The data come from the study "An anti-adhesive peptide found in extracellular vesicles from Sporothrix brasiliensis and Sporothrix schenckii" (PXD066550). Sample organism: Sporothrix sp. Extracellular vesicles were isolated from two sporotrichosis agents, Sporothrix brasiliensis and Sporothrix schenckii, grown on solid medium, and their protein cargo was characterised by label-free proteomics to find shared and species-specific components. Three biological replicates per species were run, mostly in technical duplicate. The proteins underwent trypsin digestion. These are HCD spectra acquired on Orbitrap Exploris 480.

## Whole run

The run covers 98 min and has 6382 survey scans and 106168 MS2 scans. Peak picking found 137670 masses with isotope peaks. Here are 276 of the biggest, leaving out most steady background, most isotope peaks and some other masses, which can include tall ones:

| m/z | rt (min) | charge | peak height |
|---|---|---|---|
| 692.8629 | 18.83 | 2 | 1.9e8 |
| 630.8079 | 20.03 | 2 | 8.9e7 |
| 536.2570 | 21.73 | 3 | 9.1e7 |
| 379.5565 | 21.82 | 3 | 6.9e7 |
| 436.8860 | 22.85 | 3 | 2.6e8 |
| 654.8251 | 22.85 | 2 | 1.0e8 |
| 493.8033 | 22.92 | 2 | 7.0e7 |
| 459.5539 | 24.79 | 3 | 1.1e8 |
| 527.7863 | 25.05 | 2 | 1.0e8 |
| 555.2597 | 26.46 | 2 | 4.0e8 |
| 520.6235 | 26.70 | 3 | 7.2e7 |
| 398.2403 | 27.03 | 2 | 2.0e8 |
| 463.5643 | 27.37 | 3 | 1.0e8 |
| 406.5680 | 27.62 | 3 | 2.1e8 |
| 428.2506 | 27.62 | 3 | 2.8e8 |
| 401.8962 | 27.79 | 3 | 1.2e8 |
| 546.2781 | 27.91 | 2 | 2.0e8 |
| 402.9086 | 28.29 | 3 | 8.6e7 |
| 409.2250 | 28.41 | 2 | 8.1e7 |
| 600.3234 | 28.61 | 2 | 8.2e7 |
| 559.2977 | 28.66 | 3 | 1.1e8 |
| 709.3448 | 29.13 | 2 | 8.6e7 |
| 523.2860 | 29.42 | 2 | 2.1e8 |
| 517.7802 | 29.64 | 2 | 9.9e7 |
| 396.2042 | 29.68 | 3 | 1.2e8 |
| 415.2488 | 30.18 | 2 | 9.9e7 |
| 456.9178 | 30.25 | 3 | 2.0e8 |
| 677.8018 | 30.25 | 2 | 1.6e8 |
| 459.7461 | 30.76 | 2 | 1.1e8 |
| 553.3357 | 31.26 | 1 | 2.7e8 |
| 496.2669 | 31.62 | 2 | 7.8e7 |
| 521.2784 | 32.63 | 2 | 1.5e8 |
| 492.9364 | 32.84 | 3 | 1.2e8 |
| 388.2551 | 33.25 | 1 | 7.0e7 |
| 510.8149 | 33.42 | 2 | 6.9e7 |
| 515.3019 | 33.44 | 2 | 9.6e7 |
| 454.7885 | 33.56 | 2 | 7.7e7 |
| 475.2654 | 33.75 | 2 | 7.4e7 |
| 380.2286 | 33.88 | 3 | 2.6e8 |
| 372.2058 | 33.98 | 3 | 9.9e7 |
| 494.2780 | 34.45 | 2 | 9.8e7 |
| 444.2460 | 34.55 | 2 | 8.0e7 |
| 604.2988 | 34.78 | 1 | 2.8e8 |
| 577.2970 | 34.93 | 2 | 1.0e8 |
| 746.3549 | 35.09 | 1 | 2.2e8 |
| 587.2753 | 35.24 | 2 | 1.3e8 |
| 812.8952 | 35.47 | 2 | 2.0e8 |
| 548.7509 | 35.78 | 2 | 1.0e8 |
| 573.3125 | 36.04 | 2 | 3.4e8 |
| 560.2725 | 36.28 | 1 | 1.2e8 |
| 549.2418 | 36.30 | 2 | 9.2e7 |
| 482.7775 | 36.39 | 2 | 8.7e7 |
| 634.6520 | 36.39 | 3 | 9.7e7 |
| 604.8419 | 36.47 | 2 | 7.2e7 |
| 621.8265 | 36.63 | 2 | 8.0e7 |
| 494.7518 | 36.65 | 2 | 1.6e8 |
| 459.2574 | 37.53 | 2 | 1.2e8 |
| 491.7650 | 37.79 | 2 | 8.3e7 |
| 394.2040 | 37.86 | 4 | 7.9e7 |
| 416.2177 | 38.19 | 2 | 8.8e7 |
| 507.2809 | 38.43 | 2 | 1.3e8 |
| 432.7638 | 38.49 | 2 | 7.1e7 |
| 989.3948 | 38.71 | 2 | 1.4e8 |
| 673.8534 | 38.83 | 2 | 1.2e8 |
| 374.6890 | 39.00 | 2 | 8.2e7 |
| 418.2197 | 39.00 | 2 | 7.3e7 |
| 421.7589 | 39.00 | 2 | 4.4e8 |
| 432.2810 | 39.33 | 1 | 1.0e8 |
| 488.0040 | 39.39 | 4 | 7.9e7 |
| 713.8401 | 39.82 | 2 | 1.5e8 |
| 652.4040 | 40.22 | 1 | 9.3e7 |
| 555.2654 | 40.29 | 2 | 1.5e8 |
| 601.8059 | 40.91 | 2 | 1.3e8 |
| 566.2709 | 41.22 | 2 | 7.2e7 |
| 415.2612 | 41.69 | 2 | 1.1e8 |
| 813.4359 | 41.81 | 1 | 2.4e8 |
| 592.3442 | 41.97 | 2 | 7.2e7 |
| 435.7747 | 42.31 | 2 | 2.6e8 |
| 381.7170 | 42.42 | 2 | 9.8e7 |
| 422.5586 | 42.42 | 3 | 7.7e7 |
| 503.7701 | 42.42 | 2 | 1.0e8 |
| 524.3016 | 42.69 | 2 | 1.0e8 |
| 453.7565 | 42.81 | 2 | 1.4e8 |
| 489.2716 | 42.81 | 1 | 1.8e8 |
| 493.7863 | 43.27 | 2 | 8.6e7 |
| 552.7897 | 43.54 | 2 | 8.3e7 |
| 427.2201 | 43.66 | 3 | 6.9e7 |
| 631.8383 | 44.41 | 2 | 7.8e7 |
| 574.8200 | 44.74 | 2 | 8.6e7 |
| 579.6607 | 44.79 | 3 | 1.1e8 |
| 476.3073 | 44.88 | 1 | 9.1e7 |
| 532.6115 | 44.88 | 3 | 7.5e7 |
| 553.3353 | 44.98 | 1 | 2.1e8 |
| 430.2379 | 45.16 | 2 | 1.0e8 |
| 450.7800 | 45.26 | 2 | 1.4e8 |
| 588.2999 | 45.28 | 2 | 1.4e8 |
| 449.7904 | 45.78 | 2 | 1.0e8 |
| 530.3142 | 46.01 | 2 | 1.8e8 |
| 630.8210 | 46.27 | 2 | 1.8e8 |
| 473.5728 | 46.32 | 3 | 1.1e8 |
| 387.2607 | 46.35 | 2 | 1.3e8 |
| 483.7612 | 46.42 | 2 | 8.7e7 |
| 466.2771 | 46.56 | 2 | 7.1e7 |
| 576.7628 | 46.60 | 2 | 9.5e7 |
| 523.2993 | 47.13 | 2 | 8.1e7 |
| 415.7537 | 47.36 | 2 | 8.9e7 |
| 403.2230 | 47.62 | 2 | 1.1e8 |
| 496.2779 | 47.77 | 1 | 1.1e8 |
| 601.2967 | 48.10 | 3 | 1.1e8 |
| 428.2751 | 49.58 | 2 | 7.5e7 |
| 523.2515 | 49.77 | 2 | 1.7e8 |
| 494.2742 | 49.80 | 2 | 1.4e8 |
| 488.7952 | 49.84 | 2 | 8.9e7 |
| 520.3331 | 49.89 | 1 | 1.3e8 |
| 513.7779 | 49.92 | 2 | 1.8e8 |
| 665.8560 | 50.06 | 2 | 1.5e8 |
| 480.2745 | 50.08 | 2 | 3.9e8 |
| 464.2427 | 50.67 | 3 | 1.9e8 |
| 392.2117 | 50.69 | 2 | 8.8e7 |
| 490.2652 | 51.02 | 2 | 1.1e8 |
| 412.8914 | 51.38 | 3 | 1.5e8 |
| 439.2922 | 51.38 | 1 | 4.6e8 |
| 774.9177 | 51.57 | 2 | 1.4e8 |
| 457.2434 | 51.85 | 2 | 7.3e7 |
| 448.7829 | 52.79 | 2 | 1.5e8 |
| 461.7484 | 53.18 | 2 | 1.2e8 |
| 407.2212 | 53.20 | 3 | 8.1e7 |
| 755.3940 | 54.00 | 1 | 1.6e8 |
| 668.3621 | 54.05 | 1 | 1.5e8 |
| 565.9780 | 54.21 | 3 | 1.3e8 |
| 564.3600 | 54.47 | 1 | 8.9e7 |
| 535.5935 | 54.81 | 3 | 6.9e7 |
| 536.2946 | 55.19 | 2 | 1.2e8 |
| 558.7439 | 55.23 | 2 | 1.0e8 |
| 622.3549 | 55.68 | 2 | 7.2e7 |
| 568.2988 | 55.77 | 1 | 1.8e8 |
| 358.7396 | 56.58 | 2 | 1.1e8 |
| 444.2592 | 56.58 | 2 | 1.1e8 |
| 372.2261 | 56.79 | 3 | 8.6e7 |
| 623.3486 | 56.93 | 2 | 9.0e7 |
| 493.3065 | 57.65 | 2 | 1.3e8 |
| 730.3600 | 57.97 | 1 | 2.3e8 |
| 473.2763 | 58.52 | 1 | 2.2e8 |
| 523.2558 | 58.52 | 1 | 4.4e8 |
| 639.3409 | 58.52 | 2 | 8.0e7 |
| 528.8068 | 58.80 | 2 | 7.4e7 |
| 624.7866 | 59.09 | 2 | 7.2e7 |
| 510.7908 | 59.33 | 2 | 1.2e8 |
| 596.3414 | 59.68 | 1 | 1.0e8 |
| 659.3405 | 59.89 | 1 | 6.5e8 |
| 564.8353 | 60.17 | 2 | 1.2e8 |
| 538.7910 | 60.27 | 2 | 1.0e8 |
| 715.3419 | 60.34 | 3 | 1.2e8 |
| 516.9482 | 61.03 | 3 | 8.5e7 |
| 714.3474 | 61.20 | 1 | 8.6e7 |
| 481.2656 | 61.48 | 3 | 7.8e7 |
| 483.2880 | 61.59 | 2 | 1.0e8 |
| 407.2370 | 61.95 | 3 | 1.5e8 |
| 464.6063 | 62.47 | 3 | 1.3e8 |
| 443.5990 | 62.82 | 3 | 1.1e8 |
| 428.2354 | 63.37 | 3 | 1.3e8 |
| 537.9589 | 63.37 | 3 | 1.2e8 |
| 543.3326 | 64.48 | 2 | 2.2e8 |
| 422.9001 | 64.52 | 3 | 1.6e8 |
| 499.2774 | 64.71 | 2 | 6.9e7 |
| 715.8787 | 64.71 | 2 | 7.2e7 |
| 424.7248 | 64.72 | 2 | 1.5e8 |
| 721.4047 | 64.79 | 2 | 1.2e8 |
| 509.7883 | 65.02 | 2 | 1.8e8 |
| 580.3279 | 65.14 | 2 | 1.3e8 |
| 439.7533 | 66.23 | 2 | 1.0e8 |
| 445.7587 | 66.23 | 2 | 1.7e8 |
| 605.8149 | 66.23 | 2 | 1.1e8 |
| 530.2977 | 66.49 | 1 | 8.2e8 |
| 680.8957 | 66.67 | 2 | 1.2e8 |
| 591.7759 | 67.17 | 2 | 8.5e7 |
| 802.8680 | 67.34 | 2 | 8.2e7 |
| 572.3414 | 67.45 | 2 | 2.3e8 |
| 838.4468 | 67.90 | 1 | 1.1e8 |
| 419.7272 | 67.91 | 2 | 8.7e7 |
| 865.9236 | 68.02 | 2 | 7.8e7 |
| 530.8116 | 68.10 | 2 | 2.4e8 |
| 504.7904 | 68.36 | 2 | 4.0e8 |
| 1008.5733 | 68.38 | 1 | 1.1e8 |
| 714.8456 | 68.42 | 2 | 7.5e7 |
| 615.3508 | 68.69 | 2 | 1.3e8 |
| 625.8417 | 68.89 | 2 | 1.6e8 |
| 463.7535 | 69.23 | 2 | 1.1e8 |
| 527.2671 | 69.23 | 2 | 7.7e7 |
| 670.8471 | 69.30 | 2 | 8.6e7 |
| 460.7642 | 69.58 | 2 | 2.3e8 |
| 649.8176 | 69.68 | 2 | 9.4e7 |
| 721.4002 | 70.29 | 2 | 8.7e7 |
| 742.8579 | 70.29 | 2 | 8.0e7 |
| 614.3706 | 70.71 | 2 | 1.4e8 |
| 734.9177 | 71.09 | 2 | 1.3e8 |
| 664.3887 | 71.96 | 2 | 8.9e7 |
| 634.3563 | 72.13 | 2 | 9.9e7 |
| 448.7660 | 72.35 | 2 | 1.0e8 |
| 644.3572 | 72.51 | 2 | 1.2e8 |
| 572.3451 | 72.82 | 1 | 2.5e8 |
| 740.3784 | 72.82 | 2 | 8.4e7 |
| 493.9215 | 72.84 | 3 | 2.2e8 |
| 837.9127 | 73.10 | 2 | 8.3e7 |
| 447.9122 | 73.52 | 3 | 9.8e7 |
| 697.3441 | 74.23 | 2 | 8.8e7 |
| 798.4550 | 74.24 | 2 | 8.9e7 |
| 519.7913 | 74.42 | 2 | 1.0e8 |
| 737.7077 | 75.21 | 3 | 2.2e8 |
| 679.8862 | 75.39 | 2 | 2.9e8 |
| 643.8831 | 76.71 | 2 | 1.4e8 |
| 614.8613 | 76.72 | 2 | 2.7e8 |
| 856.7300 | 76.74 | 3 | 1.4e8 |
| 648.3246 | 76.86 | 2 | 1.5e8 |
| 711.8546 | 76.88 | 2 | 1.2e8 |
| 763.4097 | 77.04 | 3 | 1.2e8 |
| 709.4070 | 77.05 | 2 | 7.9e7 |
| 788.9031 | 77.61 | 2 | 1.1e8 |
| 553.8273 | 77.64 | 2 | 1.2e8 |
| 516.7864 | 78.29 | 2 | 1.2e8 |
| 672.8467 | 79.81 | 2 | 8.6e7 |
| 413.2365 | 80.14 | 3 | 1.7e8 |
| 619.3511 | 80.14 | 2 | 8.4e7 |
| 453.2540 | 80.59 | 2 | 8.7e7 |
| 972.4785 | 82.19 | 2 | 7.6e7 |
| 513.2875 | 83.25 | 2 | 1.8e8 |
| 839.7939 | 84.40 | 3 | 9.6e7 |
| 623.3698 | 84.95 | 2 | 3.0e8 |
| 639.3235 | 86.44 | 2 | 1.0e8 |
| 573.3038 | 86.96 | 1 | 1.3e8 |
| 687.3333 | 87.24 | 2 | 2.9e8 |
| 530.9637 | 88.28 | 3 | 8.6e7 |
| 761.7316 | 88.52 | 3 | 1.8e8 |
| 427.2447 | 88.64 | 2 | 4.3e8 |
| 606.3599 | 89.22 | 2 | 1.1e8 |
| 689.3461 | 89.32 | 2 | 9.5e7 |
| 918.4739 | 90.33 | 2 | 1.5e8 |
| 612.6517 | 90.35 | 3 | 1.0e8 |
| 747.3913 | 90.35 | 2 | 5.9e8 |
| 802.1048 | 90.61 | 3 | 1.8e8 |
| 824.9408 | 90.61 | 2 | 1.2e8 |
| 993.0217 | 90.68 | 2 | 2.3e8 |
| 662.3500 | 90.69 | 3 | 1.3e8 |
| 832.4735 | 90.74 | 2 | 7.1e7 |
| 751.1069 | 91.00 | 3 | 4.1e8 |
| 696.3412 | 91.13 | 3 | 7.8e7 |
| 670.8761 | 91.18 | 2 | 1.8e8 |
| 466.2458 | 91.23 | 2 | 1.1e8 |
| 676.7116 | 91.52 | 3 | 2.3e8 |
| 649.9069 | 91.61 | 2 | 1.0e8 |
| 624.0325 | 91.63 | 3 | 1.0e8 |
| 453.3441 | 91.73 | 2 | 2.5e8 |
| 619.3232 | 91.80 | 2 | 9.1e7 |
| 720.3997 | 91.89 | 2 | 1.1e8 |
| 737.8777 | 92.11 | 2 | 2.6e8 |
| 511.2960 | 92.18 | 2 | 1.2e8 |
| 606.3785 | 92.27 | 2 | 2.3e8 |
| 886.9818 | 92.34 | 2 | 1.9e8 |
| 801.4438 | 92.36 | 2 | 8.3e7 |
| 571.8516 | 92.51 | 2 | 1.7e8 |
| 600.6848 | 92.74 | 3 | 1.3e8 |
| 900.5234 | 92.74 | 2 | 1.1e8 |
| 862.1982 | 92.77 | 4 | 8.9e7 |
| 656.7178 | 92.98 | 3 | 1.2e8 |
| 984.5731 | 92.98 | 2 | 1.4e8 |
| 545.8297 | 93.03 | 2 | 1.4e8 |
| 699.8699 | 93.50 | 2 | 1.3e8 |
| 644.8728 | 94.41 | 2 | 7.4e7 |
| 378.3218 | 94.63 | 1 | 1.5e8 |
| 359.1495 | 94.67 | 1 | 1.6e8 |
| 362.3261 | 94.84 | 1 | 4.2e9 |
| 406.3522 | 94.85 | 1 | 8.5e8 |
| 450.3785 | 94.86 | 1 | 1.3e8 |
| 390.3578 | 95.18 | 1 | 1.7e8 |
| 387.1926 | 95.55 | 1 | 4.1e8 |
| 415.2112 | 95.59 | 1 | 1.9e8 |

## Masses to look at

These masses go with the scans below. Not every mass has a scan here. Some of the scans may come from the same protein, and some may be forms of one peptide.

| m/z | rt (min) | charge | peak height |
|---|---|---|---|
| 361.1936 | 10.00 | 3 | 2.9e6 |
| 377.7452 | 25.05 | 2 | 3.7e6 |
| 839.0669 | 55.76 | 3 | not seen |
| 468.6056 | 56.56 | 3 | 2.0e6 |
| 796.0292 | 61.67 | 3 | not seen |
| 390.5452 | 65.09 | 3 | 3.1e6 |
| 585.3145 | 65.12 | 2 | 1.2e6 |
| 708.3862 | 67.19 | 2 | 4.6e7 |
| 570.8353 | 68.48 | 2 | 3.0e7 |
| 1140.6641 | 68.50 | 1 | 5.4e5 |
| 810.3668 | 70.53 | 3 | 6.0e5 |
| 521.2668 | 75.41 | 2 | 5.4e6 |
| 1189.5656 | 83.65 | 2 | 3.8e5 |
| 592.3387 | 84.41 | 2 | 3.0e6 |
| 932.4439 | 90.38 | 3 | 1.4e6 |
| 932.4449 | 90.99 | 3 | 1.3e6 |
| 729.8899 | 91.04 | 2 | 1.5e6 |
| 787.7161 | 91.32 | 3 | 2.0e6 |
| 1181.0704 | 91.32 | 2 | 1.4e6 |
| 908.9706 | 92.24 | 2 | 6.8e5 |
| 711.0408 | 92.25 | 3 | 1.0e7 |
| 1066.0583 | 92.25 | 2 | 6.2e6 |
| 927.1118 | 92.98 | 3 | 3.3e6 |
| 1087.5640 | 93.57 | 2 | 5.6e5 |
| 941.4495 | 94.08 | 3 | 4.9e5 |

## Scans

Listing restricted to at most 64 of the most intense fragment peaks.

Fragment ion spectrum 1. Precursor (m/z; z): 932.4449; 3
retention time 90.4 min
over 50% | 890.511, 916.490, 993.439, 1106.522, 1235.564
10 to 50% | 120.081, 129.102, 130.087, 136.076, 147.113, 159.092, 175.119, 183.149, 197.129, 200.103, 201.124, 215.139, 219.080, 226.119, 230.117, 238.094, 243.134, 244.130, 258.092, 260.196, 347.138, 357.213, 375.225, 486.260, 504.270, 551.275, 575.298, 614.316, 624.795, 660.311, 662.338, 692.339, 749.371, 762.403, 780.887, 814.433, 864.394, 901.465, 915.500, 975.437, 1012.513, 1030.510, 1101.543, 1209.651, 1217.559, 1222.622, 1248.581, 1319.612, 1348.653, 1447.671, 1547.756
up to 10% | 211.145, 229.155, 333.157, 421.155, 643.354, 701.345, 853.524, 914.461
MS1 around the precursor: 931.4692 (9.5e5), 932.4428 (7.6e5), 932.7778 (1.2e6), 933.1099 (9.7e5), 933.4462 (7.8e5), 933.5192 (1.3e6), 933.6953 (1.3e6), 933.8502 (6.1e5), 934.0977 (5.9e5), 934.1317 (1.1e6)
Peptide matches:
1. DKIEQSLSEAM(ox)AQLEIEDSSAEDLK - 0.99
From: Heat shock protein ssb1 (SSB1, A0ABP0DAU6, Sporothrix epigloea)
Annotation: 129.102 is y1-H2O, 130.087 is y1-NH3, 147.113 is y1, 200.103 is internal AQ, 201.124 is internal SL, 215.139 is internal IE-CO, 219.080 is internal AM(ox), 226.119 is b2-H2O, 243.134 is internal IE, 244.130 is b2, 260.196 is y2, 347.138 is internal M(ox)AQ, 357.213 is b3, 375.225 is y3, 486.260 is b4, 504.270 is y4, 551.275 is b10++, 575.298 is y5, 614.316 is b5, 624.795 is b11++, 660.311 is b12++, 662.338 is y6, 701.345 is b6, 749.371 is y7, 780.887 is b14++, 814.433 is b7, 864.394 is y8, 901.465 is b8, 975.437 is y9-H2O, 993.439 is y9, 1030.510 is b9, 1101.543 is b10, 1106.522 is y10, 1217.559 is y11-H2O, 1235.564 is y11, 1248.581 is b11, 1319.612 is b12, 1348.653 is y12, 1447.671 is b13, 1547.756 is y14

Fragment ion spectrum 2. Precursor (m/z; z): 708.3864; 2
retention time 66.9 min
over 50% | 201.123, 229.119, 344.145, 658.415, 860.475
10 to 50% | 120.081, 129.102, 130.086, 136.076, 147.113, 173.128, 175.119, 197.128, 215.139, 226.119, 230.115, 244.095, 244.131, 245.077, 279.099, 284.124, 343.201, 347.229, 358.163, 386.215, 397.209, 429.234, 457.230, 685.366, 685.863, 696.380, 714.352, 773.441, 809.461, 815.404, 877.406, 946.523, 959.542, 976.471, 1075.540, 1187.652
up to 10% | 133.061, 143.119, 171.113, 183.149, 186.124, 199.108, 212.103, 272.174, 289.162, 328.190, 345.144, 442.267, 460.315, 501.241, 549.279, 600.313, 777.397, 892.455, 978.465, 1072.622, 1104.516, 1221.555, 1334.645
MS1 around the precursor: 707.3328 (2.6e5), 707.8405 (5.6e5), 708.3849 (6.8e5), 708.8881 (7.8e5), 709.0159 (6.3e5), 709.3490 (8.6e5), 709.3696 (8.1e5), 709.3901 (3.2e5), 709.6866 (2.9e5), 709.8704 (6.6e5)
Peptide matches:
1. VEDIVSDPTLSLK - 0.99
From: Heat shock protein ssb1 (SSB1, A0ABP0DAU6, Sporothrix epigloea)
Annotation: 129.102 is y1-H2O, 130.086 is y1-NH3, 147.113 is y1, 171.113 is internal PT-CO, 197.128 is internal TL-H2O, 199.108 is internal PT, 201.123 is a2, 215.139 is internal TL, 229.119 is b2, 245.077 is internal ED, 328.190 is internal DIV, 344.145 is b3, 347.229 is y3, 358.163 is internal EDI, 429.234 is a4, 457.230 is b4, 460.315 is y4, 658.415 is y6, 773.441 is y7, 860.475 is y8, 959.542 is y9, 1072.622 is y10, 1187.652 is y11
Probably co-isolated: EIPNSHILDQYTNVDNPR (3+), giving 175.119 is y1, 272.174 is y2, 386.215 is y3, 501.241 is y4, 600.313 is y5, 714.352 is y6, 815.404 is y7, 978.465 is y8, 1221.555 is y10

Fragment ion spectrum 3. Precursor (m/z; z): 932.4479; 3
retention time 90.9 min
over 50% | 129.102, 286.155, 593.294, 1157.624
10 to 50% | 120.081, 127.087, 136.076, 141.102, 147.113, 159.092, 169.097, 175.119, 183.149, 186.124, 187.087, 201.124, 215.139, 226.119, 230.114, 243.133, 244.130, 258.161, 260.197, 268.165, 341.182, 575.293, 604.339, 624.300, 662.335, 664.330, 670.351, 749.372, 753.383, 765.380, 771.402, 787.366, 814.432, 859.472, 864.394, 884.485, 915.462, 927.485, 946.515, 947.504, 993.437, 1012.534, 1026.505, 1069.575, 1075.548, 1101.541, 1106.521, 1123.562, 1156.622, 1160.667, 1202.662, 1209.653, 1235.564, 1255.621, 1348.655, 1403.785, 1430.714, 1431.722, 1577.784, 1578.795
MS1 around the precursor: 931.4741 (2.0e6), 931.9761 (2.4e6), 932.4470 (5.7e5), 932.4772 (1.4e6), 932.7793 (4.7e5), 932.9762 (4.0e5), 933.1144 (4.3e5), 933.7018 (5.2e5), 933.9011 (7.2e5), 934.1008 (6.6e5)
The same precursor as scan 1. The peaks in common include that scan's y2, y6, y7, y8, y9, y10, y11 and y12.
Peptide matches:
1. DKIEQSLSEAM(ox)AQLEIEDSSAEDLK - 0.99
From: Heat shock protein ssb1 (SSB1, A0ABP0DAU6, Sporothrix epigloea)
Annotation: 129.102 is y1-H2O, 147.113 is y1, 226.119 is b2-H2O, 244.130 is b2, 260.197 is y2, 662.335 is y6, 749.372 is y7, 814.432 is b7, 864.394 is y8, 993.437 is y9, 1101.541 is b10, 1106.521 is y10, 1235.564 is y11, 1255.621 is b12-CH4SO, 1348.655 is y12

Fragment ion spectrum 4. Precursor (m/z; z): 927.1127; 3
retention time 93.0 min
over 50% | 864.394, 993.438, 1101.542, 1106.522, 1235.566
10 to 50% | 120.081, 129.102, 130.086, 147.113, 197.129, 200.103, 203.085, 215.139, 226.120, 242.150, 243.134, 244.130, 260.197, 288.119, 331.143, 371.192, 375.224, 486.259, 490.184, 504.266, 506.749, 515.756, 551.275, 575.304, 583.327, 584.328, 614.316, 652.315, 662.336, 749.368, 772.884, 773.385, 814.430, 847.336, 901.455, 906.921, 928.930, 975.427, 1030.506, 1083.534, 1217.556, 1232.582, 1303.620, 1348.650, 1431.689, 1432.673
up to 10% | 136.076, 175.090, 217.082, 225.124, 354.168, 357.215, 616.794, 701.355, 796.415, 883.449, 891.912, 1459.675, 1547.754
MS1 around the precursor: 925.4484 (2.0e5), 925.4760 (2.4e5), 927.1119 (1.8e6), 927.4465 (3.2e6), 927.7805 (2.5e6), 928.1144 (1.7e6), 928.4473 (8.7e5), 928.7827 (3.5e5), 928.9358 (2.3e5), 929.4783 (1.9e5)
Compared with scan 1, this peptide measures about 16.00 Da lighter. The peaks in common include that scan's y6, y7, y8, y9, y10, y11, y12 and y14. Moved by the same mass, divided by the ion's charge: scan 1's b11 to 1232.582, b11++ to 616.794, b12 to 1303.620, b12++ to 652.315, b13 to 1431.689.
Peptide matches:
1. DKIEQSLSEAMAQLEIEDSSAEDLK - 0.99
From: Heat shock protein ssb1 (SSB1, A0ABP0DAU6, Sporothrix epigloea)
Annotation: 129.102 is y1-H2O, 130.086 is y1-NH3, 147.113 is y1, 175.090 is internal AM-CO, 200.103 is internal AQ, 203.085 is internal AM, 215.139 is internal IE-CO, 217.082 is internal SE, 225.124 is internal IE-H2O, 226.120 is b2-H2O, 242.150 is internal QL, 243.134 is internal IE, 244.130 is b2, 260.197 is y2, 288.119 is internal SEA, 331.143 is internal MAQ, 357.215 is b3, 371.192 is internal IEQ, 375.224 is y3, 486.259 is b4, 504.266 is y4, 506.749 is b9-H2O++, 515.756 is b9++, 551.275 is b10++, 575.304 is y5, 614.316 is b5, 616.794 is b11++, 652.315 is b12++, 662.336 is y6, 749.368 is y7, 772.884 is b14++, 773.385 is b14++ iso1, 796.415 is b7-H2O, 814.430 is b7, 864.394 is y8, 883.449 is b8-H2O, 901.455 is b8, 975.427 is y9-H2O, 993.438 is y9, 1030.506 is b9, 1083.534 is b10-H2O, 1101.542 is b10, 1106.522 is y10, 1217.556 is y11-H2O, 1232.582 is b11, 1235.566 is y11, 1303.620 is b12, 1348.650 is y12, 1431.689 is b13, 1459.675 is y13-NH3, 1547.754 is y14

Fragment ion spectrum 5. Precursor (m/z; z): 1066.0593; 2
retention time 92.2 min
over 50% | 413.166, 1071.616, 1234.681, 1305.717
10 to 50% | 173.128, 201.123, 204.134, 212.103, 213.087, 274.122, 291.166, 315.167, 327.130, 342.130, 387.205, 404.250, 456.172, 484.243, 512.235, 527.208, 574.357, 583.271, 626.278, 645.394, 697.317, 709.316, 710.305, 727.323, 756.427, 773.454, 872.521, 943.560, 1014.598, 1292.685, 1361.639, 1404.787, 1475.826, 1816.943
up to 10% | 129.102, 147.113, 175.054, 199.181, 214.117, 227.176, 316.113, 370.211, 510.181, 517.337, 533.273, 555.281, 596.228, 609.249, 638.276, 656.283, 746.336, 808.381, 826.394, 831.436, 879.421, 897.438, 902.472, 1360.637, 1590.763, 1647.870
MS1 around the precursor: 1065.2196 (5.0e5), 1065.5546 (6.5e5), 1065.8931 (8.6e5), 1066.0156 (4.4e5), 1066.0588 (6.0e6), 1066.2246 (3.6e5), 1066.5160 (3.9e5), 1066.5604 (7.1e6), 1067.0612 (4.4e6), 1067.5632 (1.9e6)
Peptide matches:
1. SINPDEAVAYGAAVQAGILSGK - 0.99
From: Heat shock protein ssb1 (SSB1, A0ABP0DAU6, Sporothrix epigloea)
Annotation: 129.102 is y1-H2O, 147.113 is y1, 173.128 is a2, 199.181 is internal IL-CO, 201.123 is b2, 204.134 is y2, 212.103 is internal NP, 213.087 is internal PD, 227.176 is internal IL, 291.166 is y3, 315.167 is b3, 316.113 is internal DEA, 327.130 is internal NPD, 342.130 is internal PDE, 370.211 is internal AAVQ, 404.250 is y4, 413.166 is internal PDEA, 456.172 is internal NPDE, 512.235 is internal PDEAV, 517.337 is y5, 574.357 is y6, 583.271 is internal PDEAVA, 638.276 is b6-H2O, 645.394 is y7, 656.283 is b6, 709.316 is b7-H2O, 710.305 is b7-NH3, 727.323 is b7, 756.427 is y8-NH3, 773.454 is y8, 808.381 is b8-H2O, 826.394 is b8, 872.521 is y9, 879.421 is b9-H2O, 897.438 is b9, 943.560 is y10, 1014.598 is y11, 1071.616 is y12, 1234.681 is y13, 1305.717 is y14, 1404.787 is y15, 1475.826 is y16, 1816.943 is y19

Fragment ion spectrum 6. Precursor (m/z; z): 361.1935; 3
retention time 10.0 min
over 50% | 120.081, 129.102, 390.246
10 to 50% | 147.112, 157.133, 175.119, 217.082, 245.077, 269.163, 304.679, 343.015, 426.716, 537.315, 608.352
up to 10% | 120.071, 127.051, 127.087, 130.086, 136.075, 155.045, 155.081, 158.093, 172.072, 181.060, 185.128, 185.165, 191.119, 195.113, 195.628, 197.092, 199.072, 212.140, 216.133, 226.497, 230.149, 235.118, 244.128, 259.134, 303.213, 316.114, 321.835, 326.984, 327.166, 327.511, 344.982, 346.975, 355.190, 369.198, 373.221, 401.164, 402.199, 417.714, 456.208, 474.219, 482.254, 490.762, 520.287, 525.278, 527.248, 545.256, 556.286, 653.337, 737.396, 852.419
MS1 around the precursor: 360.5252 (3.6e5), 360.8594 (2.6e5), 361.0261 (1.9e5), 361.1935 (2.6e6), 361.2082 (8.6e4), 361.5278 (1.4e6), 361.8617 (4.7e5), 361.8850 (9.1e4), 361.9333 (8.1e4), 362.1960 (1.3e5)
Peptide matches:
1. SK(me)DEAFSKR - 0.70
2. anything else - 0.30
From: Heat shock protein ssb1 (SSB1, A0ABP0DAU6, Sporothrix epigloea), if the peptide is right
Annotation: 120.081 is Imm-F, 158.093 is y1-NH3, 175.119 is y1, 195.628 is y3++, 212.140 is b2-H2O, 216.133 is internal SK, 217.082 is internal DE-CO, 230.149 is b2, 245.077 is internal DE, 269.163 is y4++, 303.213 is y2, 304.679 is y5++, 316.114 is internal DEA, 327.166 is b3-H2O, 355.190 is p-H2O+++, 369.198 is y6++, 373.221 is y3-NH3, 390.246 is y3, 417.714 is y7-H2O++, 426.716 is y7++, 456.208 is b4-H2O, 474.219 is b4, 520.287 is y4-NH3, 527.248 is b5-H2O, 537.315 is y4, 545.256 is b5, 608.352 is y5, 737.396 is y6, 852.419 is y7

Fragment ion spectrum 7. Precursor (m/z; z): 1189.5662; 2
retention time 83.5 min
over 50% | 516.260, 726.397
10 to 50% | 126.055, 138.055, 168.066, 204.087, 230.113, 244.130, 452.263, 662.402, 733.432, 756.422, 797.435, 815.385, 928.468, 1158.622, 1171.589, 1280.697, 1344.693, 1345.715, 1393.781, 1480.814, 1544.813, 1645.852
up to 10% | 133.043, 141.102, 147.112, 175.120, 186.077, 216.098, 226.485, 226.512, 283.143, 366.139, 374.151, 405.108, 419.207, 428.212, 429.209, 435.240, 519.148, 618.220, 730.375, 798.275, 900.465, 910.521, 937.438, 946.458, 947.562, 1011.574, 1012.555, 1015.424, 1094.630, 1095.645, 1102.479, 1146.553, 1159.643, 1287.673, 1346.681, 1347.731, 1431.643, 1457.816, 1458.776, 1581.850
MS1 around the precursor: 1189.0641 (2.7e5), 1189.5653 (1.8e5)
Peptide matches:
1. VNC(cam)EDNTSLGEFTLAPIPPM(ox)R isolated at M+1 - 0.98
From: Heat shock protein ssb1 (SSB1, A0ABP0DAU6, Sporothrix epigloea)
Annotation: 133.043 is Imm-C(cam), 175.120 is y1, 374.151 is b3, 405.108 is internal C(cam)ED, 419.207 is y3, 452.263 is y4-CH4SO, 516.260 is y4, 519.148 is internal NC(cam)ED, 618.220 is b5, 662.402 is y6-CH4SO, 726.397 is y6, 733.432 is y7-CH4SO, 797.435 is y7, 910.521 is y8, 947.562 is y9-CH4SO, 1011.574 is y9, 1015.424 is b9-H2O, 1094.630 is y10-CH4SO, 1158.622 is y10, 1280.697 is y12-CH4SO, 1287.673 is y11, 1344.693 is y12, 1393.781 is y13-CH4SO, 1480.814 is y14-CH4SO, 1544.813 is y14, 1645.852 is y15

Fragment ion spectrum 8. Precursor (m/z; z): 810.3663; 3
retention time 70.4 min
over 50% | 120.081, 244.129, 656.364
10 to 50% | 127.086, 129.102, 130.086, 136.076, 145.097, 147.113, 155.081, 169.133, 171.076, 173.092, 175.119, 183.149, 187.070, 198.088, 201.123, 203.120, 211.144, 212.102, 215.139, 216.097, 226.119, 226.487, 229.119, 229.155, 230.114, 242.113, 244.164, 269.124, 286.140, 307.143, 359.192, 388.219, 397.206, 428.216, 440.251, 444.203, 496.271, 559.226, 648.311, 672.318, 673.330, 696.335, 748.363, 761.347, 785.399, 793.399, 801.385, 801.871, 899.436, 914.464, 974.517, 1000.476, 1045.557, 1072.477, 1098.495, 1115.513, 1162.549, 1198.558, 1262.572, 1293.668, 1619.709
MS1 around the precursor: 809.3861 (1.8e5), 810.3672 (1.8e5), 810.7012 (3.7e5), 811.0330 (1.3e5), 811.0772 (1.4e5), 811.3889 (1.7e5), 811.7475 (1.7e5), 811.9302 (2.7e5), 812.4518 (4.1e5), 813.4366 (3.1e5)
Peptide matches:
1. (carb)-ATAGDTHLGGQDFDTNLLDHC(cam)K - 0.65
2. anything else - 0.35
From: Heat shock protein ssb1 (SSB1, A0ABP0DAU6, Sporothrix epigloea), if the peptide is right
Annotation: 120.081 is Imm-F, 129.102 is y1-H2O, 130.086 is y1-NH3, 147.113 is y1, 198.088 is b2-H2O, 212.102 is internal TAG-H2O, 216.097 is b2, 230.114 is internal TAG, 269.124 is b3-H2O, 307.143 is y2, 444.203 is y3, 559.226 is y4, 672.318 is y5, 785.399 is y6, 899.436 is y7, 1000.476 is y8, 1098.495 is y9-NH3, 1115.513 is y9, 1262.572 is y10, 1619.709 is y14

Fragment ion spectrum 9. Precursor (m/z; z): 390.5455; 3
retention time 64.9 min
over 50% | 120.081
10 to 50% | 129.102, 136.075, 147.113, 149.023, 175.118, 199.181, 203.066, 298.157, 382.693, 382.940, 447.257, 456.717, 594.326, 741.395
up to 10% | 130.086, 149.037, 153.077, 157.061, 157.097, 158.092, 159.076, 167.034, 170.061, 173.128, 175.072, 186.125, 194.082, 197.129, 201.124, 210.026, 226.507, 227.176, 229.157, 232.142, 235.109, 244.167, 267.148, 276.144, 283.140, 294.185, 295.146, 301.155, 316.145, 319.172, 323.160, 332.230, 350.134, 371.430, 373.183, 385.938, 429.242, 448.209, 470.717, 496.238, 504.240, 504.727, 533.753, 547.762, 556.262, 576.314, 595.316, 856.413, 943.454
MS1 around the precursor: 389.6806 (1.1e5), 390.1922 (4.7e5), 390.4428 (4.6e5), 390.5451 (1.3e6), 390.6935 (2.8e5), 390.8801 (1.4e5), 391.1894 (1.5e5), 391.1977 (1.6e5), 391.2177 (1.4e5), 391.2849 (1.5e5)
Peptide matches:
1. LLSDFFN(deam)GKK - 0.99
From: Heat shock protein ssb1 (SSB1, A0ABP0DAU6, Sporothrix epigloea)
Annotation: 120.081 is Imm-F, 129.102 is y1-H2O, 130.086 is y1-NH3, 147.113 is y1, 199.181 is a2, 227.176 is b2, 332.230 is y3, 350.134 is internal SDF, 447.257 is y4, 594.326 is y5, 741.395 is y6, 943.454 is y8

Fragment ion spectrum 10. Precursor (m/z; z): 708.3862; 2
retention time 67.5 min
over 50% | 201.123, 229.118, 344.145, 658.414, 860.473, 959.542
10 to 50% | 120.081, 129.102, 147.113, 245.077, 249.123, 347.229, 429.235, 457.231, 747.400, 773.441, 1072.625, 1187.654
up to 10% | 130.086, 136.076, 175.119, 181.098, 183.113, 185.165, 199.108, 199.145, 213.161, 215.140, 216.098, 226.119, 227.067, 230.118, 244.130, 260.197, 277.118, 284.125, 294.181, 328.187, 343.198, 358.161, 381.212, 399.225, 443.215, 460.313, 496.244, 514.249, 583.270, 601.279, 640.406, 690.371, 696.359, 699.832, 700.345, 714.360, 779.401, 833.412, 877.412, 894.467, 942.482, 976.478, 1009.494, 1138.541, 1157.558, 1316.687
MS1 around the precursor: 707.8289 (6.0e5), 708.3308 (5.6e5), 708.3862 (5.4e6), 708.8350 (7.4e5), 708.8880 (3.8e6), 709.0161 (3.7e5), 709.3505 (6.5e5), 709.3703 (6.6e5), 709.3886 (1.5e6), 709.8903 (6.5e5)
Same precursor as scan 2. Shared peaks include scan 2's y3, y4, y6, y7, y8, y9, y10 and y11.
Peptide matches:
1. VEDIVSDPTLSLK - 0.99
From: Heat shock protein ssb1 (SSB1, A0ABP0DAU6, Sporothrix epigloea)
Annotation: 129.102 is y1-H2O, 130.086 is y1-NH3, 147.113 is y1, 181.098 is internal PT-H2O, 185.165 is internal IV-CO, 199.108 is internal PT, 201.123 is a2, 213.161 is internal IV, 215.140 is internal TL, 227.067 is internal ED-H2O, 229.118 is b2, 245.077 is internal ED, 260.197 is y2, 328.187 is internal DIV, 344.145 is b3, 347.229 is y3, 358.161 is internal EDI, 399.225 is internal PTLS, 429.235 is a4, 457.231 is b4, 460.313 is y4, 640.406 is y6-H2O, 658.414 is y6, 773.441 is y7, 860.473 is y8, 959.542 is y9, 1072.625 is y10, 1187.654 is y11, 1316.687 is y12

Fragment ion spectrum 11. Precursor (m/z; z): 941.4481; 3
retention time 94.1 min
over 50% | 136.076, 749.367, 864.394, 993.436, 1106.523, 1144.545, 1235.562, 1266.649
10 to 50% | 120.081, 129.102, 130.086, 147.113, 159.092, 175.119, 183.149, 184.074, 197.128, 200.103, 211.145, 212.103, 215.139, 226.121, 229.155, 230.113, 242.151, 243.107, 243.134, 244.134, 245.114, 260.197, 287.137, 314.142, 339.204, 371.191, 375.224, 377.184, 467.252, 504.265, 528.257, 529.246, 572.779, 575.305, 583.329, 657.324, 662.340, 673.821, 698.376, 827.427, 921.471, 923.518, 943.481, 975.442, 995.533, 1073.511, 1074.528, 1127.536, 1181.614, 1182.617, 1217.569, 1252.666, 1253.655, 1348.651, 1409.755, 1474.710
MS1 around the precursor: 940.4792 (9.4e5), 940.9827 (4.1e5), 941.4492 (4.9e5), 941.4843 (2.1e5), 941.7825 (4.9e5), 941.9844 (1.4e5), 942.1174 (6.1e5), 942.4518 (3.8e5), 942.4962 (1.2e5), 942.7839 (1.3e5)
Peptide matches: not identified

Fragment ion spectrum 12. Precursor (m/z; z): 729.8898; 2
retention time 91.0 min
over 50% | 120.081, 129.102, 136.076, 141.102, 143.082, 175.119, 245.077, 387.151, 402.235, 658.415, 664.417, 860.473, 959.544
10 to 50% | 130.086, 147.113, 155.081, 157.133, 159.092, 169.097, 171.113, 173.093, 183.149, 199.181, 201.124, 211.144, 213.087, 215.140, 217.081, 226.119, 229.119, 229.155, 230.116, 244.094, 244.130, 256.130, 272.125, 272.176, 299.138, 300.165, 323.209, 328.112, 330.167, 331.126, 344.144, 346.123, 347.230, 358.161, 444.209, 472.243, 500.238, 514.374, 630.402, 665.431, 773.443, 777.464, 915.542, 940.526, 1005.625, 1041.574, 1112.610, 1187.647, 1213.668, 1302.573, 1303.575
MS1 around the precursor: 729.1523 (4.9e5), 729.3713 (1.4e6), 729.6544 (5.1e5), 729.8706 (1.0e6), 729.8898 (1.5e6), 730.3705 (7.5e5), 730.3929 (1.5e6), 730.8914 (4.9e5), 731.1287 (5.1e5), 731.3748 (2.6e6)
Against scan 2, this peptide measures about 43.01 Da heavier. Recurring here: that scan's y1, y3, y6, y7, y8, y9 and y11. Shifted by that mass: that scan's b2 to 272.125, b3 to 387.151, b4 to 500.238.
Peptide matches:
1. (carb)-VEDIVSDPTLSLK - 0.85
2. anything else - 0.15
From: Heat shock protein ssb1 (SSB1, A0ABP0DAU6, Sporothrix epigloea)
Annotation: 129.102 is y1-H2O, 130.086 is y1-NH3, 143.082 is b1, 147.113 is y1, 244.130 is a2, 272.125 is b2, 347.230 is y3, 358.161 is internal EDI, 387.151 is b3, 472.243 is a4, 500.238 is b4, 658.415 is y6, 773.443 is y7, 860.473 is y8, 959.544 is y9, 1187.647 is y11

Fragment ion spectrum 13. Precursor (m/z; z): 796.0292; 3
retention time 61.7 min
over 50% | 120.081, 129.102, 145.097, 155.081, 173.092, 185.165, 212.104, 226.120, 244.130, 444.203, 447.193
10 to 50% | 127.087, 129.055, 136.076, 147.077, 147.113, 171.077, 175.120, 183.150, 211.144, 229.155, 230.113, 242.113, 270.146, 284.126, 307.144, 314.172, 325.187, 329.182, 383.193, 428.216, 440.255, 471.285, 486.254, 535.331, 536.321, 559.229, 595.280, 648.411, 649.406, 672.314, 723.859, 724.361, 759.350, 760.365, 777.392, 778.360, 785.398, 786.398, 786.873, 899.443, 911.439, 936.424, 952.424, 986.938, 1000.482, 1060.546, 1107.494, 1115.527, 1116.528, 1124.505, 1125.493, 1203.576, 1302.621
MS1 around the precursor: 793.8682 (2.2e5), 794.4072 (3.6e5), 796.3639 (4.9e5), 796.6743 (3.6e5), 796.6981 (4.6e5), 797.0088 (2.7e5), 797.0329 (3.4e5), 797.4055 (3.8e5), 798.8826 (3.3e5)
Peptide matches:
1. ATAGDTHLGGQDFDTNLLDHC(cam)K - 0.99
From: Heat shock protein ssb1 (SSB1, A0ABP0DAU6, Sporothrix epigloea)
Annotation: 120.081 is Imm-F, 129.102 is y1-H2O, 145.097 is a2, 147.113 is y1, 155.081 is b2-H2O, 173.092 is b2, 212.104 is internal TAG-H2O, 226.120 is b3-H2O, 230.113 is internal TAG, 244.130 is b3, 307.144 is y2, 329.182 is internal TNL, 444.203 is y3, 559.229 is y4, 672.314 is y5, 785.398 is y6, 899.443 is y7, 1000.482 is y8, 1107.494 is y20++, 1115.527 is y9, 1116.528 is y9 iso1, 1124.505 is b12

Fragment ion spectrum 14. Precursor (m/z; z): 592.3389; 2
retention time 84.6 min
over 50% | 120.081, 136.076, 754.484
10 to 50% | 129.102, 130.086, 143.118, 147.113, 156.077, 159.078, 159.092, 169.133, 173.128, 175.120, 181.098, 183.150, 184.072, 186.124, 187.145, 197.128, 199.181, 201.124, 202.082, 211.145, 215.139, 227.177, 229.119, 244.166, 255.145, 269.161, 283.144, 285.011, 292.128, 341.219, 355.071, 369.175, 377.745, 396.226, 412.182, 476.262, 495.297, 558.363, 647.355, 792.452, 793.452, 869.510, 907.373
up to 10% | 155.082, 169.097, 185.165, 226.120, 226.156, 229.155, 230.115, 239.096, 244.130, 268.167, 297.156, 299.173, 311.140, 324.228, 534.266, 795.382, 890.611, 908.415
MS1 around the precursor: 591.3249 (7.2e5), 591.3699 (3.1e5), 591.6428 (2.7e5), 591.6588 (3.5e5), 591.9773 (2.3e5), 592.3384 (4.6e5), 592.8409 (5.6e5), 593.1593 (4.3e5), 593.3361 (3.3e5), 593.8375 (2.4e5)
Peptide matches:
1. (carb)-GTLDPVAQVLK - 0.70
2. anything else - 0.30
From: Heat shock protein ssb1 (SSB1, A0ABP0DAU6, Sporothrix epigloea), if the peptide is right
Annotation: 129.102 is y1-H2O, 130.086 is y1-NH3, 147.113 is y1, 184.072 is b2-H2O, 202.082 is b2, 297.156 is b3-H2O, 377.745 is y7++, 412.182 is b4-H2O, 558.363 is y5, 754.484 is y7, 869.510 is y8

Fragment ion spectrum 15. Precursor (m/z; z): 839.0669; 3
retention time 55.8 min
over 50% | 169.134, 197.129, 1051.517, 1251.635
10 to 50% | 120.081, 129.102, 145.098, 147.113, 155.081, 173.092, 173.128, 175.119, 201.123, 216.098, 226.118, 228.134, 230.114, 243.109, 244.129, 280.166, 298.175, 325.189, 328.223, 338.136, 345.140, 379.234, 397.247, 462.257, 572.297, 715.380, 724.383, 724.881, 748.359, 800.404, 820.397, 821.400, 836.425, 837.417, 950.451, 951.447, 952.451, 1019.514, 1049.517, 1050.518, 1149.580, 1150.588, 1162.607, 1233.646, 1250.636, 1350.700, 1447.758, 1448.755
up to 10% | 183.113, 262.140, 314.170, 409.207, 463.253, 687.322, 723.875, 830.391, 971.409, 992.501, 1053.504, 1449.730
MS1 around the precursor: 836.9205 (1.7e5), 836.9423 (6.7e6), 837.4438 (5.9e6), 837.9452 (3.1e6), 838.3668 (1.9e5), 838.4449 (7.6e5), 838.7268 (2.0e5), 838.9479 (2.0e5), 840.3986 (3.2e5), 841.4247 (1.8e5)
Peptide matches:
1. ATAGDTHLGGQDFDTNLLDHC(cam)KK isolated at M+1 - 0.90
From: Heat shock protein ssb1 (SSB1, A0ABP0DAU6, Sporothrix epigloea)
Annotation: 120.081 is Imm-F, 129.102 is y1-H2O, 145.098 is a2, 147.113 is y1, 155.081 is b2-H2O, 173.092 is b2, 226.118 is b3-H2O, 244.129 is b3, 572.297 is y4, 687.322 is y5, 800.404 is y6

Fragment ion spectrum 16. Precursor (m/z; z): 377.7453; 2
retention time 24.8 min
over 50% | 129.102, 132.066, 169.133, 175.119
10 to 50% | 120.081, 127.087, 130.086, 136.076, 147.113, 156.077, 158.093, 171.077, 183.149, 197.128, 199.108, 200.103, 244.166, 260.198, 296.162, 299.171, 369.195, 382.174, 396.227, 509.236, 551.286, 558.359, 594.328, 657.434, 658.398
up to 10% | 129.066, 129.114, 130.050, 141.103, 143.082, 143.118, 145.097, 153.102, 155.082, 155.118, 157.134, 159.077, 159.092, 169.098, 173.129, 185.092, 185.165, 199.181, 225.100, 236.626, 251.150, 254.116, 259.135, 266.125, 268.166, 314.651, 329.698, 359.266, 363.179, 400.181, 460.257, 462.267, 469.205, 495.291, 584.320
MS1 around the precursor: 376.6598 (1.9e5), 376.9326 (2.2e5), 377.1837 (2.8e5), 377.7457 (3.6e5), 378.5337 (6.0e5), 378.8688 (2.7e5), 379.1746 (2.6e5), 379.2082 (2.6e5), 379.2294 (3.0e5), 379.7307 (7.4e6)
Peptide matches:
1. PVAQVLK - 0.99
From: Heat shock protein ssb1 (SSB1, A0ABP0DAU6, Sporothrix epigloea)
Annotation: 129.102 is y1-H2O, 130.086 is y1-NH3, 147.113 is y1, 169.133 is a2, 197.128 is b2, 244.166 is y4++, 260.198 is y2, 268.166 is b3, 299.171 is internal VAQ, 359.266 is y3, 396.227 is b4, 495.291 is b5, 558.359 is y5, 657.434 is y6

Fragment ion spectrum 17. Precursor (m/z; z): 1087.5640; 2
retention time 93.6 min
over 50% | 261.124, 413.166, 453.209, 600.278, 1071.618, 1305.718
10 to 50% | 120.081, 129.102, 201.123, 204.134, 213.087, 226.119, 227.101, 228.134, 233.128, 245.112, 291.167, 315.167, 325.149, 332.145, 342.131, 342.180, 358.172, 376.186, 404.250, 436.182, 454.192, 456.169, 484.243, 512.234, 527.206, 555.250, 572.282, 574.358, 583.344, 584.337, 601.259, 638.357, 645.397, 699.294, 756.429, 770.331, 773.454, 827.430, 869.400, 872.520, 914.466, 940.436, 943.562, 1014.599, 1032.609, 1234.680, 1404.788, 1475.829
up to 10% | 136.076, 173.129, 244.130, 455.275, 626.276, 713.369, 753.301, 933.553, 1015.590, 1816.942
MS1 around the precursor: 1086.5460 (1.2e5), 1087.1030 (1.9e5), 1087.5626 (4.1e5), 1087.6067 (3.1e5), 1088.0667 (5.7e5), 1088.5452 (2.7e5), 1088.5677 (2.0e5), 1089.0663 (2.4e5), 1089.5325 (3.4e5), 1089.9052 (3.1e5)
Compared with scan 5, this peptide measures about 43.01 Da heavier. The peaks in common include scan 5's y10, y11, y12, y13, y14, y15, y16 and y19. Moved by the same mass: scan 5's b2 to 244.130, b3 to 358.172, b6 to 699.294, b7 to 770.331, b8 to 869.400.
Peptide matches:
1. (carb)-SINPDEAVAYGAAVQAGILSGK - 0.85
2. anything else - 0.15
From: Heat shock protein ssb1 (SSB1, A0ABP0DAU6, Sporothrix epigloea)
Annotation: 129.102 is y1-H2O, 136.076 is Imm-Y, 204.134 is y2, 226.119 is b2-H2O, 244.130 is b2, 291.167 is y3, 342.131 is internal PDE, 358.172 is b3, 404.250 is y4, 413.166 is internal PDEA, 512.234 is internal PDEAV, 574.358 is y6, 645.397 is y7, 699.294 is b6, 753.301 is b7-NH3, 756.429 is y8-NH3, 770.331 is b7, 773.454 is y8, 869.400 is b8, 872.520 is y9, 940.436 is b9, 943.562 is y10, 1014.599 is y11, 1071.618 is y12, 1234.680 is y13, 1305.718 is y14, 1404.788 is y15, 1475.829 is y16, 1816.942 is y19

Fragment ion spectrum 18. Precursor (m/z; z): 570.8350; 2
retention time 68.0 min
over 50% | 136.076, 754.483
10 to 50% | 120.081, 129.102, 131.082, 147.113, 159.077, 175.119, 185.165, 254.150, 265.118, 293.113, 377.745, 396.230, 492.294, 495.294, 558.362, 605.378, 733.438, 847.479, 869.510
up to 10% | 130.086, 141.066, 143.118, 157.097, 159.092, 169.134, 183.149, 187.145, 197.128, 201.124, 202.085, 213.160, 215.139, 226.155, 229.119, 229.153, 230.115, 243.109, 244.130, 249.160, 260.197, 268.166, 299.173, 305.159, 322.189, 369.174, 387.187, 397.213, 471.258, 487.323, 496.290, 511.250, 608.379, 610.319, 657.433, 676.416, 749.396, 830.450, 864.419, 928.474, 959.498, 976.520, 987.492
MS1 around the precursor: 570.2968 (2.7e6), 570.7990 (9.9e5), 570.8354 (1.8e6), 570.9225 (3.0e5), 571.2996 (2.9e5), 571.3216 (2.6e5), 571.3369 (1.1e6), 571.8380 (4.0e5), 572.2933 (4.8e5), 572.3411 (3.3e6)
Against scan 16, this peptide measures about 386.18 Da heavier. The peaks in common include that scan's y1, y2, y5 and y6.
Peptide matches:
1. GTLDPVAQVLK - 0.99
From: Heat shock protein ssb1 (SSB1, A0ABP0DAU6, Sporothrix epigloea)
Annotation: 129.102 is y1-H2O, 130.086 is y1-NH3, 131.082 is a2, 141.066 is b2-H2O, 147.113 is y1, 159.077 is b2, 254.150 is b3-H2O, 260.197 is y2, 268.166 is internal PVA, 299.173 is internal VAQ, 369.174 is b4-H2O, 377.745 is y7++, 387.187 is b4, 487.323 is y4, 495.294 is internal PVAQV, 558.362 is y5, 608.379 is internal PVAQVL, 657.433 is y6, 754.483 is y7, 869.510 is y8

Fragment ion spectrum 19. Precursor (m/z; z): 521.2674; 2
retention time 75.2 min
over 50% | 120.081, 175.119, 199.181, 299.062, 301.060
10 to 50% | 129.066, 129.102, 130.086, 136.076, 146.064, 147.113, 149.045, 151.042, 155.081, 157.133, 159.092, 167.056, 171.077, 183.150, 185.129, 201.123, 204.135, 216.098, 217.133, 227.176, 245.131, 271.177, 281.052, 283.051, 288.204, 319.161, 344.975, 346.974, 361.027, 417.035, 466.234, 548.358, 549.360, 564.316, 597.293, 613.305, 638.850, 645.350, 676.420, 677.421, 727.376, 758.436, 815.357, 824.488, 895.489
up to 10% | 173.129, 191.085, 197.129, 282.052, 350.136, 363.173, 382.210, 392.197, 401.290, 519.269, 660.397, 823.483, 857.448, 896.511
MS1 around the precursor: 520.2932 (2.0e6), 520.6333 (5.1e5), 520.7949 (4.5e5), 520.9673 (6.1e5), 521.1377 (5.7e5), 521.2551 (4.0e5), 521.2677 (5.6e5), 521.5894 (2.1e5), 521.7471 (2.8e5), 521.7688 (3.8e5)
Compared with scan 9, this peptide measures about 128.09 Da lighter. The peaks in common include scan 9's b2 and y1. Shifted by that mass: scan 9's y3 to 204.135 (y2 here), y4 to 319.161 (y3 here), y5 to 466.234 (y4 here), y6 to 613.305 (y5 here), y8 to 815.357 (y7 here).
Peptide matches:
1. LLSDFFN(deam)GK - 0.99
From: Heat shock protein ssb1 (SSB1, A0ABP0DAU6, Sporothrix epigloea)
Annotation: 120.081 is Imm-F, 129.102 is y1-H2O, 130.086 is y1-NH3, 147.113 is y1, 199.181 is a2, 204.135 is y2, 227.176 is b2, 319.161 is y3, 350.136 is internal SDF, 466.234 is y4, 613.305 is y5, 815.357 is y7

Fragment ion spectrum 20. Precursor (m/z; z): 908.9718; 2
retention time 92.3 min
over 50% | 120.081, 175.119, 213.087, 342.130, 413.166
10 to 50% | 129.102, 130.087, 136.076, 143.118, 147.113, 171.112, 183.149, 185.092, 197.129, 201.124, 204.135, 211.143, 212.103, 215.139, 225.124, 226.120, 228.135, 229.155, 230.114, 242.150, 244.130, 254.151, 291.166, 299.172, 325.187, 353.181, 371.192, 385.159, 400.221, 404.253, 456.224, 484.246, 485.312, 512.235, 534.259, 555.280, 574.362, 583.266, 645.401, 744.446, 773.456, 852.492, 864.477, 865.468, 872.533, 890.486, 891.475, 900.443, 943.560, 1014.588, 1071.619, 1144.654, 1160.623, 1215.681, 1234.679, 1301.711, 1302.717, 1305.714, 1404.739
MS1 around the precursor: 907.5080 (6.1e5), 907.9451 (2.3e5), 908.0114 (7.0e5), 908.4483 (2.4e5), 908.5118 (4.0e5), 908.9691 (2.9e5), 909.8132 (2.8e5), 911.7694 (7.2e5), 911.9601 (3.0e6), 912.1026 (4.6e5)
Relative to scan 5, the neutral mass is about 314.17 Da lighter. The two peak together, so the shorter may have broken off the longer in the ion source. Shared peaks include scan 5's y6, y7, y8, y10, y11, y12, y13 and y14. Shifted by that mass: that scan's b9 to 583.266 (b6 here).
Peptide matches:
1. PDEAVAYGAAVQAGILSGK - 0.90
From: Heat shock protein ssb1 (SSB1, A0ABP0DAU6, Sporothrix epigloea)
Annotation: 129.102 is y1-H2O, 130.087 is y1-NH3, 136.076 is Imm-Y, 143.118 is internal AV-CO, 147.113 is y1, 171.112 is internal AV, 185.092 is a2, 201.124 is internal LS, 204.135 is y2, 213.087 is b2, 228.135 is internal VQ, 242.150 is internal AVA, 291.166 is y3, 299.172 is internal AVQ, 342.130 is b3, 371.192 is internal EAVA, 404.253 is y4, 413.166 is b4, 512.235 is b5, 555.280 is a6, 574.362 is y6, 583.266 is b6, 645.401 is y7, 773.456 is y8, 943.560 is y10, 1014.588 is y11, 1071.619 is y12, 1234.679 is y13, 1305.714 is y14

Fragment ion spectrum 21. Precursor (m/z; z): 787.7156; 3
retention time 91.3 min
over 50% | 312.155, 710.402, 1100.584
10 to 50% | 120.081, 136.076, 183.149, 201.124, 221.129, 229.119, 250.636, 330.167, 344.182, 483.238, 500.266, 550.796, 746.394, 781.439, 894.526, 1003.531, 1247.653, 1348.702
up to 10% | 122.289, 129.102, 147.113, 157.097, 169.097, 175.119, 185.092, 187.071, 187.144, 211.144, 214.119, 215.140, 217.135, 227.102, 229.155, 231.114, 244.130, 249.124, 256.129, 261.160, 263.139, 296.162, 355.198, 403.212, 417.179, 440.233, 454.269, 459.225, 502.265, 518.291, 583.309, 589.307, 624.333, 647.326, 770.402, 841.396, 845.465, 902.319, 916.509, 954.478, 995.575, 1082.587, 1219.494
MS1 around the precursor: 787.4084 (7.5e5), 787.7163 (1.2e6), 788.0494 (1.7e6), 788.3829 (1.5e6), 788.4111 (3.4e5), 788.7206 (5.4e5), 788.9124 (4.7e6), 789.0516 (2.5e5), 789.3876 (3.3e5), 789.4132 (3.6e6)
Peptide matches:
1. VNC(cam)EDNTSLGEFTLAPIPPMR - 0.90
From: Heat shock protein ssb1 (SSB1, A0ABP0DAU6, Sporothrix epigloea)
Annotation: 120.081 is Imm-F, 175.119 is y1, 214.119 is b2, 250.636 is y4++, 403.212 is y3, 483.238 is y4-NH3, 500.266 is y4, 710.402 is y6, 781.439 is y7, 894.526 is y8, 995.575 is y9, 1219.494 is b11

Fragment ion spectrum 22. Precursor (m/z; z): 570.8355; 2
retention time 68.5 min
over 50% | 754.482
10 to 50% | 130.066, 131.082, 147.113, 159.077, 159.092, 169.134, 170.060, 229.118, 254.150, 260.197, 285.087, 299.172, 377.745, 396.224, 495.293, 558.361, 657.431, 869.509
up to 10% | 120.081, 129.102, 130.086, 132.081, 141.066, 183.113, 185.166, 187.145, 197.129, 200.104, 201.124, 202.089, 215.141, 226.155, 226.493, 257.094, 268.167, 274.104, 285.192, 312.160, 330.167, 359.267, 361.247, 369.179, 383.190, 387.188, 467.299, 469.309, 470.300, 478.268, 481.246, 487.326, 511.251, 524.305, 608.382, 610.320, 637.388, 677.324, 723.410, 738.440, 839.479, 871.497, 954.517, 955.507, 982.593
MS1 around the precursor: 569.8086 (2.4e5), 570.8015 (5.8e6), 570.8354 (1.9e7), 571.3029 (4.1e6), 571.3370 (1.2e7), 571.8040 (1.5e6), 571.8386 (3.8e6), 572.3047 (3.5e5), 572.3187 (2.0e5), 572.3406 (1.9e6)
The same precursor as scan 18. The peaks in common include scan 18's y1, y2, y4, y5, y6, y7, y7++ and y8.
Peptide matches:
1. GTLDPVAQVLK - 0.99
From: Heat shock protein ssb1 (SSB1, A0ABP0DAU6, Sporothrix epigloea)
Annotation: 129.102 is y1-H2O, 130.086 is y1-NH3, 131.082 is a2, 141.066 is b2-H2O, 147.113 is y1, 159.077 is b2, 169.134 is internal PV-CO, 187.145 is internal TL-CO, 197.129 is internal PV, 200.104 is internal AQ, 201.124 is internal LD-CO, 215.141 is internal TL, 229.118 is internal LD, 254.150 is b3-H2O, 260.197 is y2, 268.167 is internal PVA, 299.172 is internal VAQ, 330.167 is internal TLD, 359.267 is y3, 369.179 is b4-H2O, 377.745 is y7++, 383.190 is internal DPVA, 387.188 is b4, 396.224 is internal PVAQ, 470.300 is y4-NH3, 487.326 is y4, 495.293 is internal PVAQV, 558.361 is y5, 657.431 is y6, 754.482 is y7, 869.509 is y8, 982.593 is y9

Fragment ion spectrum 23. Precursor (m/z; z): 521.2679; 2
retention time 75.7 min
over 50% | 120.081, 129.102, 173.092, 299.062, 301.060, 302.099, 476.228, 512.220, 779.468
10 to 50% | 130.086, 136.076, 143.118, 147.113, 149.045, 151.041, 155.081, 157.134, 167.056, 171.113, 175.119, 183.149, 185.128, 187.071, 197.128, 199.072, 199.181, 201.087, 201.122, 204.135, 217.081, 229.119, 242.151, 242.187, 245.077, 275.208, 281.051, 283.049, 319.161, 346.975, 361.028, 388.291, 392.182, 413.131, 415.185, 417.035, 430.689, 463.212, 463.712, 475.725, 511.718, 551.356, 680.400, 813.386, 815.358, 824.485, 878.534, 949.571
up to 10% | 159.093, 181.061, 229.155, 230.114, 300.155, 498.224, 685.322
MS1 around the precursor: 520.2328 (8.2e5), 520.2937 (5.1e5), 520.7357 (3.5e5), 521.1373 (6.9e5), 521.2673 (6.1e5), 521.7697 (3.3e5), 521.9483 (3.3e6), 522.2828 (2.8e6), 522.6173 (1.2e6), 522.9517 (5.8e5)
The same precursor as scan 19. Shared peaks include scan 19's y1, y2, y3 and y7.
Peptide matches:
1. LLSDFFN(deam)GK - 0.65
2. anything else - 0.35
From: Heat shock protein ssb1 (SSB1, A0ABP0DAU6, Sporothrix epigloea), if the peptide is right
Annotation: 120.081 is Imm-F, 129.102 is y1-H2O, 130.086 is y1-NH3, 147.113 is y1, 199.181 is a2, 204.135 is y2, 319.161 is y3, 815.358 is y7

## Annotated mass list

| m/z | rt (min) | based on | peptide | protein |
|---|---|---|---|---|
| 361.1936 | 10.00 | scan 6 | SK(me)DEAFSKR (uncertain) | SSB1, if the peptide is right |
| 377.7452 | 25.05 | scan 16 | PVAQVLK | SSB1 |
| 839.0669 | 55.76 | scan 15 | ATAGDTHLGGQDFDTNLLDHC(cam)KK isolated at M+1 | SSB1 |
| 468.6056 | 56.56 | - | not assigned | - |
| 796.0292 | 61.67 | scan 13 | ATAGDTHLGGQDFDTNLLDHC(cam)K | SSB1 |
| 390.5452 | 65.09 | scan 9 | LLSDFFN(deam)GKK | SSB1 |
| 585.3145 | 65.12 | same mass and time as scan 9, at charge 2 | LLSDFFN(deam)GKK | SSB1 |
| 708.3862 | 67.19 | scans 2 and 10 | VEDIVSDPTLSLK | SSB1 |
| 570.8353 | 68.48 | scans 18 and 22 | GTLDPVAQVLK | SSB1 |
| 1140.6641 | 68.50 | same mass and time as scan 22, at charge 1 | GTLDPVAQVLK | SSB1 |
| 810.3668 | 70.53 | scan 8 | (carb)-ATAGDTHLGGQDFDTNLLDHC(cam)K (uncertain) | SSB1, if the peptide is right |
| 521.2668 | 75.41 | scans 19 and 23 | LLSDFFN(deam)GK | SSB1 |
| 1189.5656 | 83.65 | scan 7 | VNC(cam)EDNTSLGEFTLAPIPPM(ox)R isolated at M+1 | SSB1 |
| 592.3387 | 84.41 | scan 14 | (carb)-GTLDPVAQVLK (uncertain) | SSB1, if the peptide is right |
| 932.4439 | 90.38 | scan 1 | DKIEQSLSEAM(ox)AQLEIEDSSAEDLK | SSB1 |
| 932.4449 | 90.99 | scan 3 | DKIEQSLSEAM(ox)AQLEIEDSSAEDLK | SSB1 |
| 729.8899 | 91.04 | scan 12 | (carb)-VEDIVSDPTLSLK | SSB1 |
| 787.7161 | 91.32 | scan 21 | VNC(cam)EDNTSLGEFTLAPIPPMR | SSB1 |
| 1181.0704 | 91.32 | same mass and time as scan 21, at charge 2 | VNC(cam)EDNTSLGEFTLAPIPPMR | SSB1 |
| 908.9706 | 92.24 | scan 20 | PDEAVAYGAAVQAGILSGK | SSB1 |
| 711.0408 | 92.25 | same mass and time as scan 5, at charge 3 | SINPDEAVAYGAAVQAGILSGK | SSB1 |
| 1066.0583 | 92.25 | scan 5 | SINPDEAVAYGAAVQAGILSGK | SSB1 |
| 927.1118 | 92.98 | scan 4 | DKIEQSLSEAMAQLEIEDSSAEDLK | SSB1 |
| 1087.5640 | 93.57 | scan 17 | (carb)-SINPDEAVAYGAAVQAGILSGK | SSB1 |
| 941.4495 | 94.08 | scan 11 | not assigned | - |

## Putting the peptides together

- Scans 1, 2, 3, 4, 5, 7, 9, 10, 12, 13, 15, 16, 17, 18, 19, 20, 21 and 22: 11 peptides of Heat shock protein ssb1 (SSB1, A0ABP0DAU6, Sporothrix epigloea). These scans cover residues 225-247, 316-326, 353-362, 366-387, 453-473, 554-566 and 573-597 of its 614 residues. Scans 6, 8, 14 and 23 may belong here too.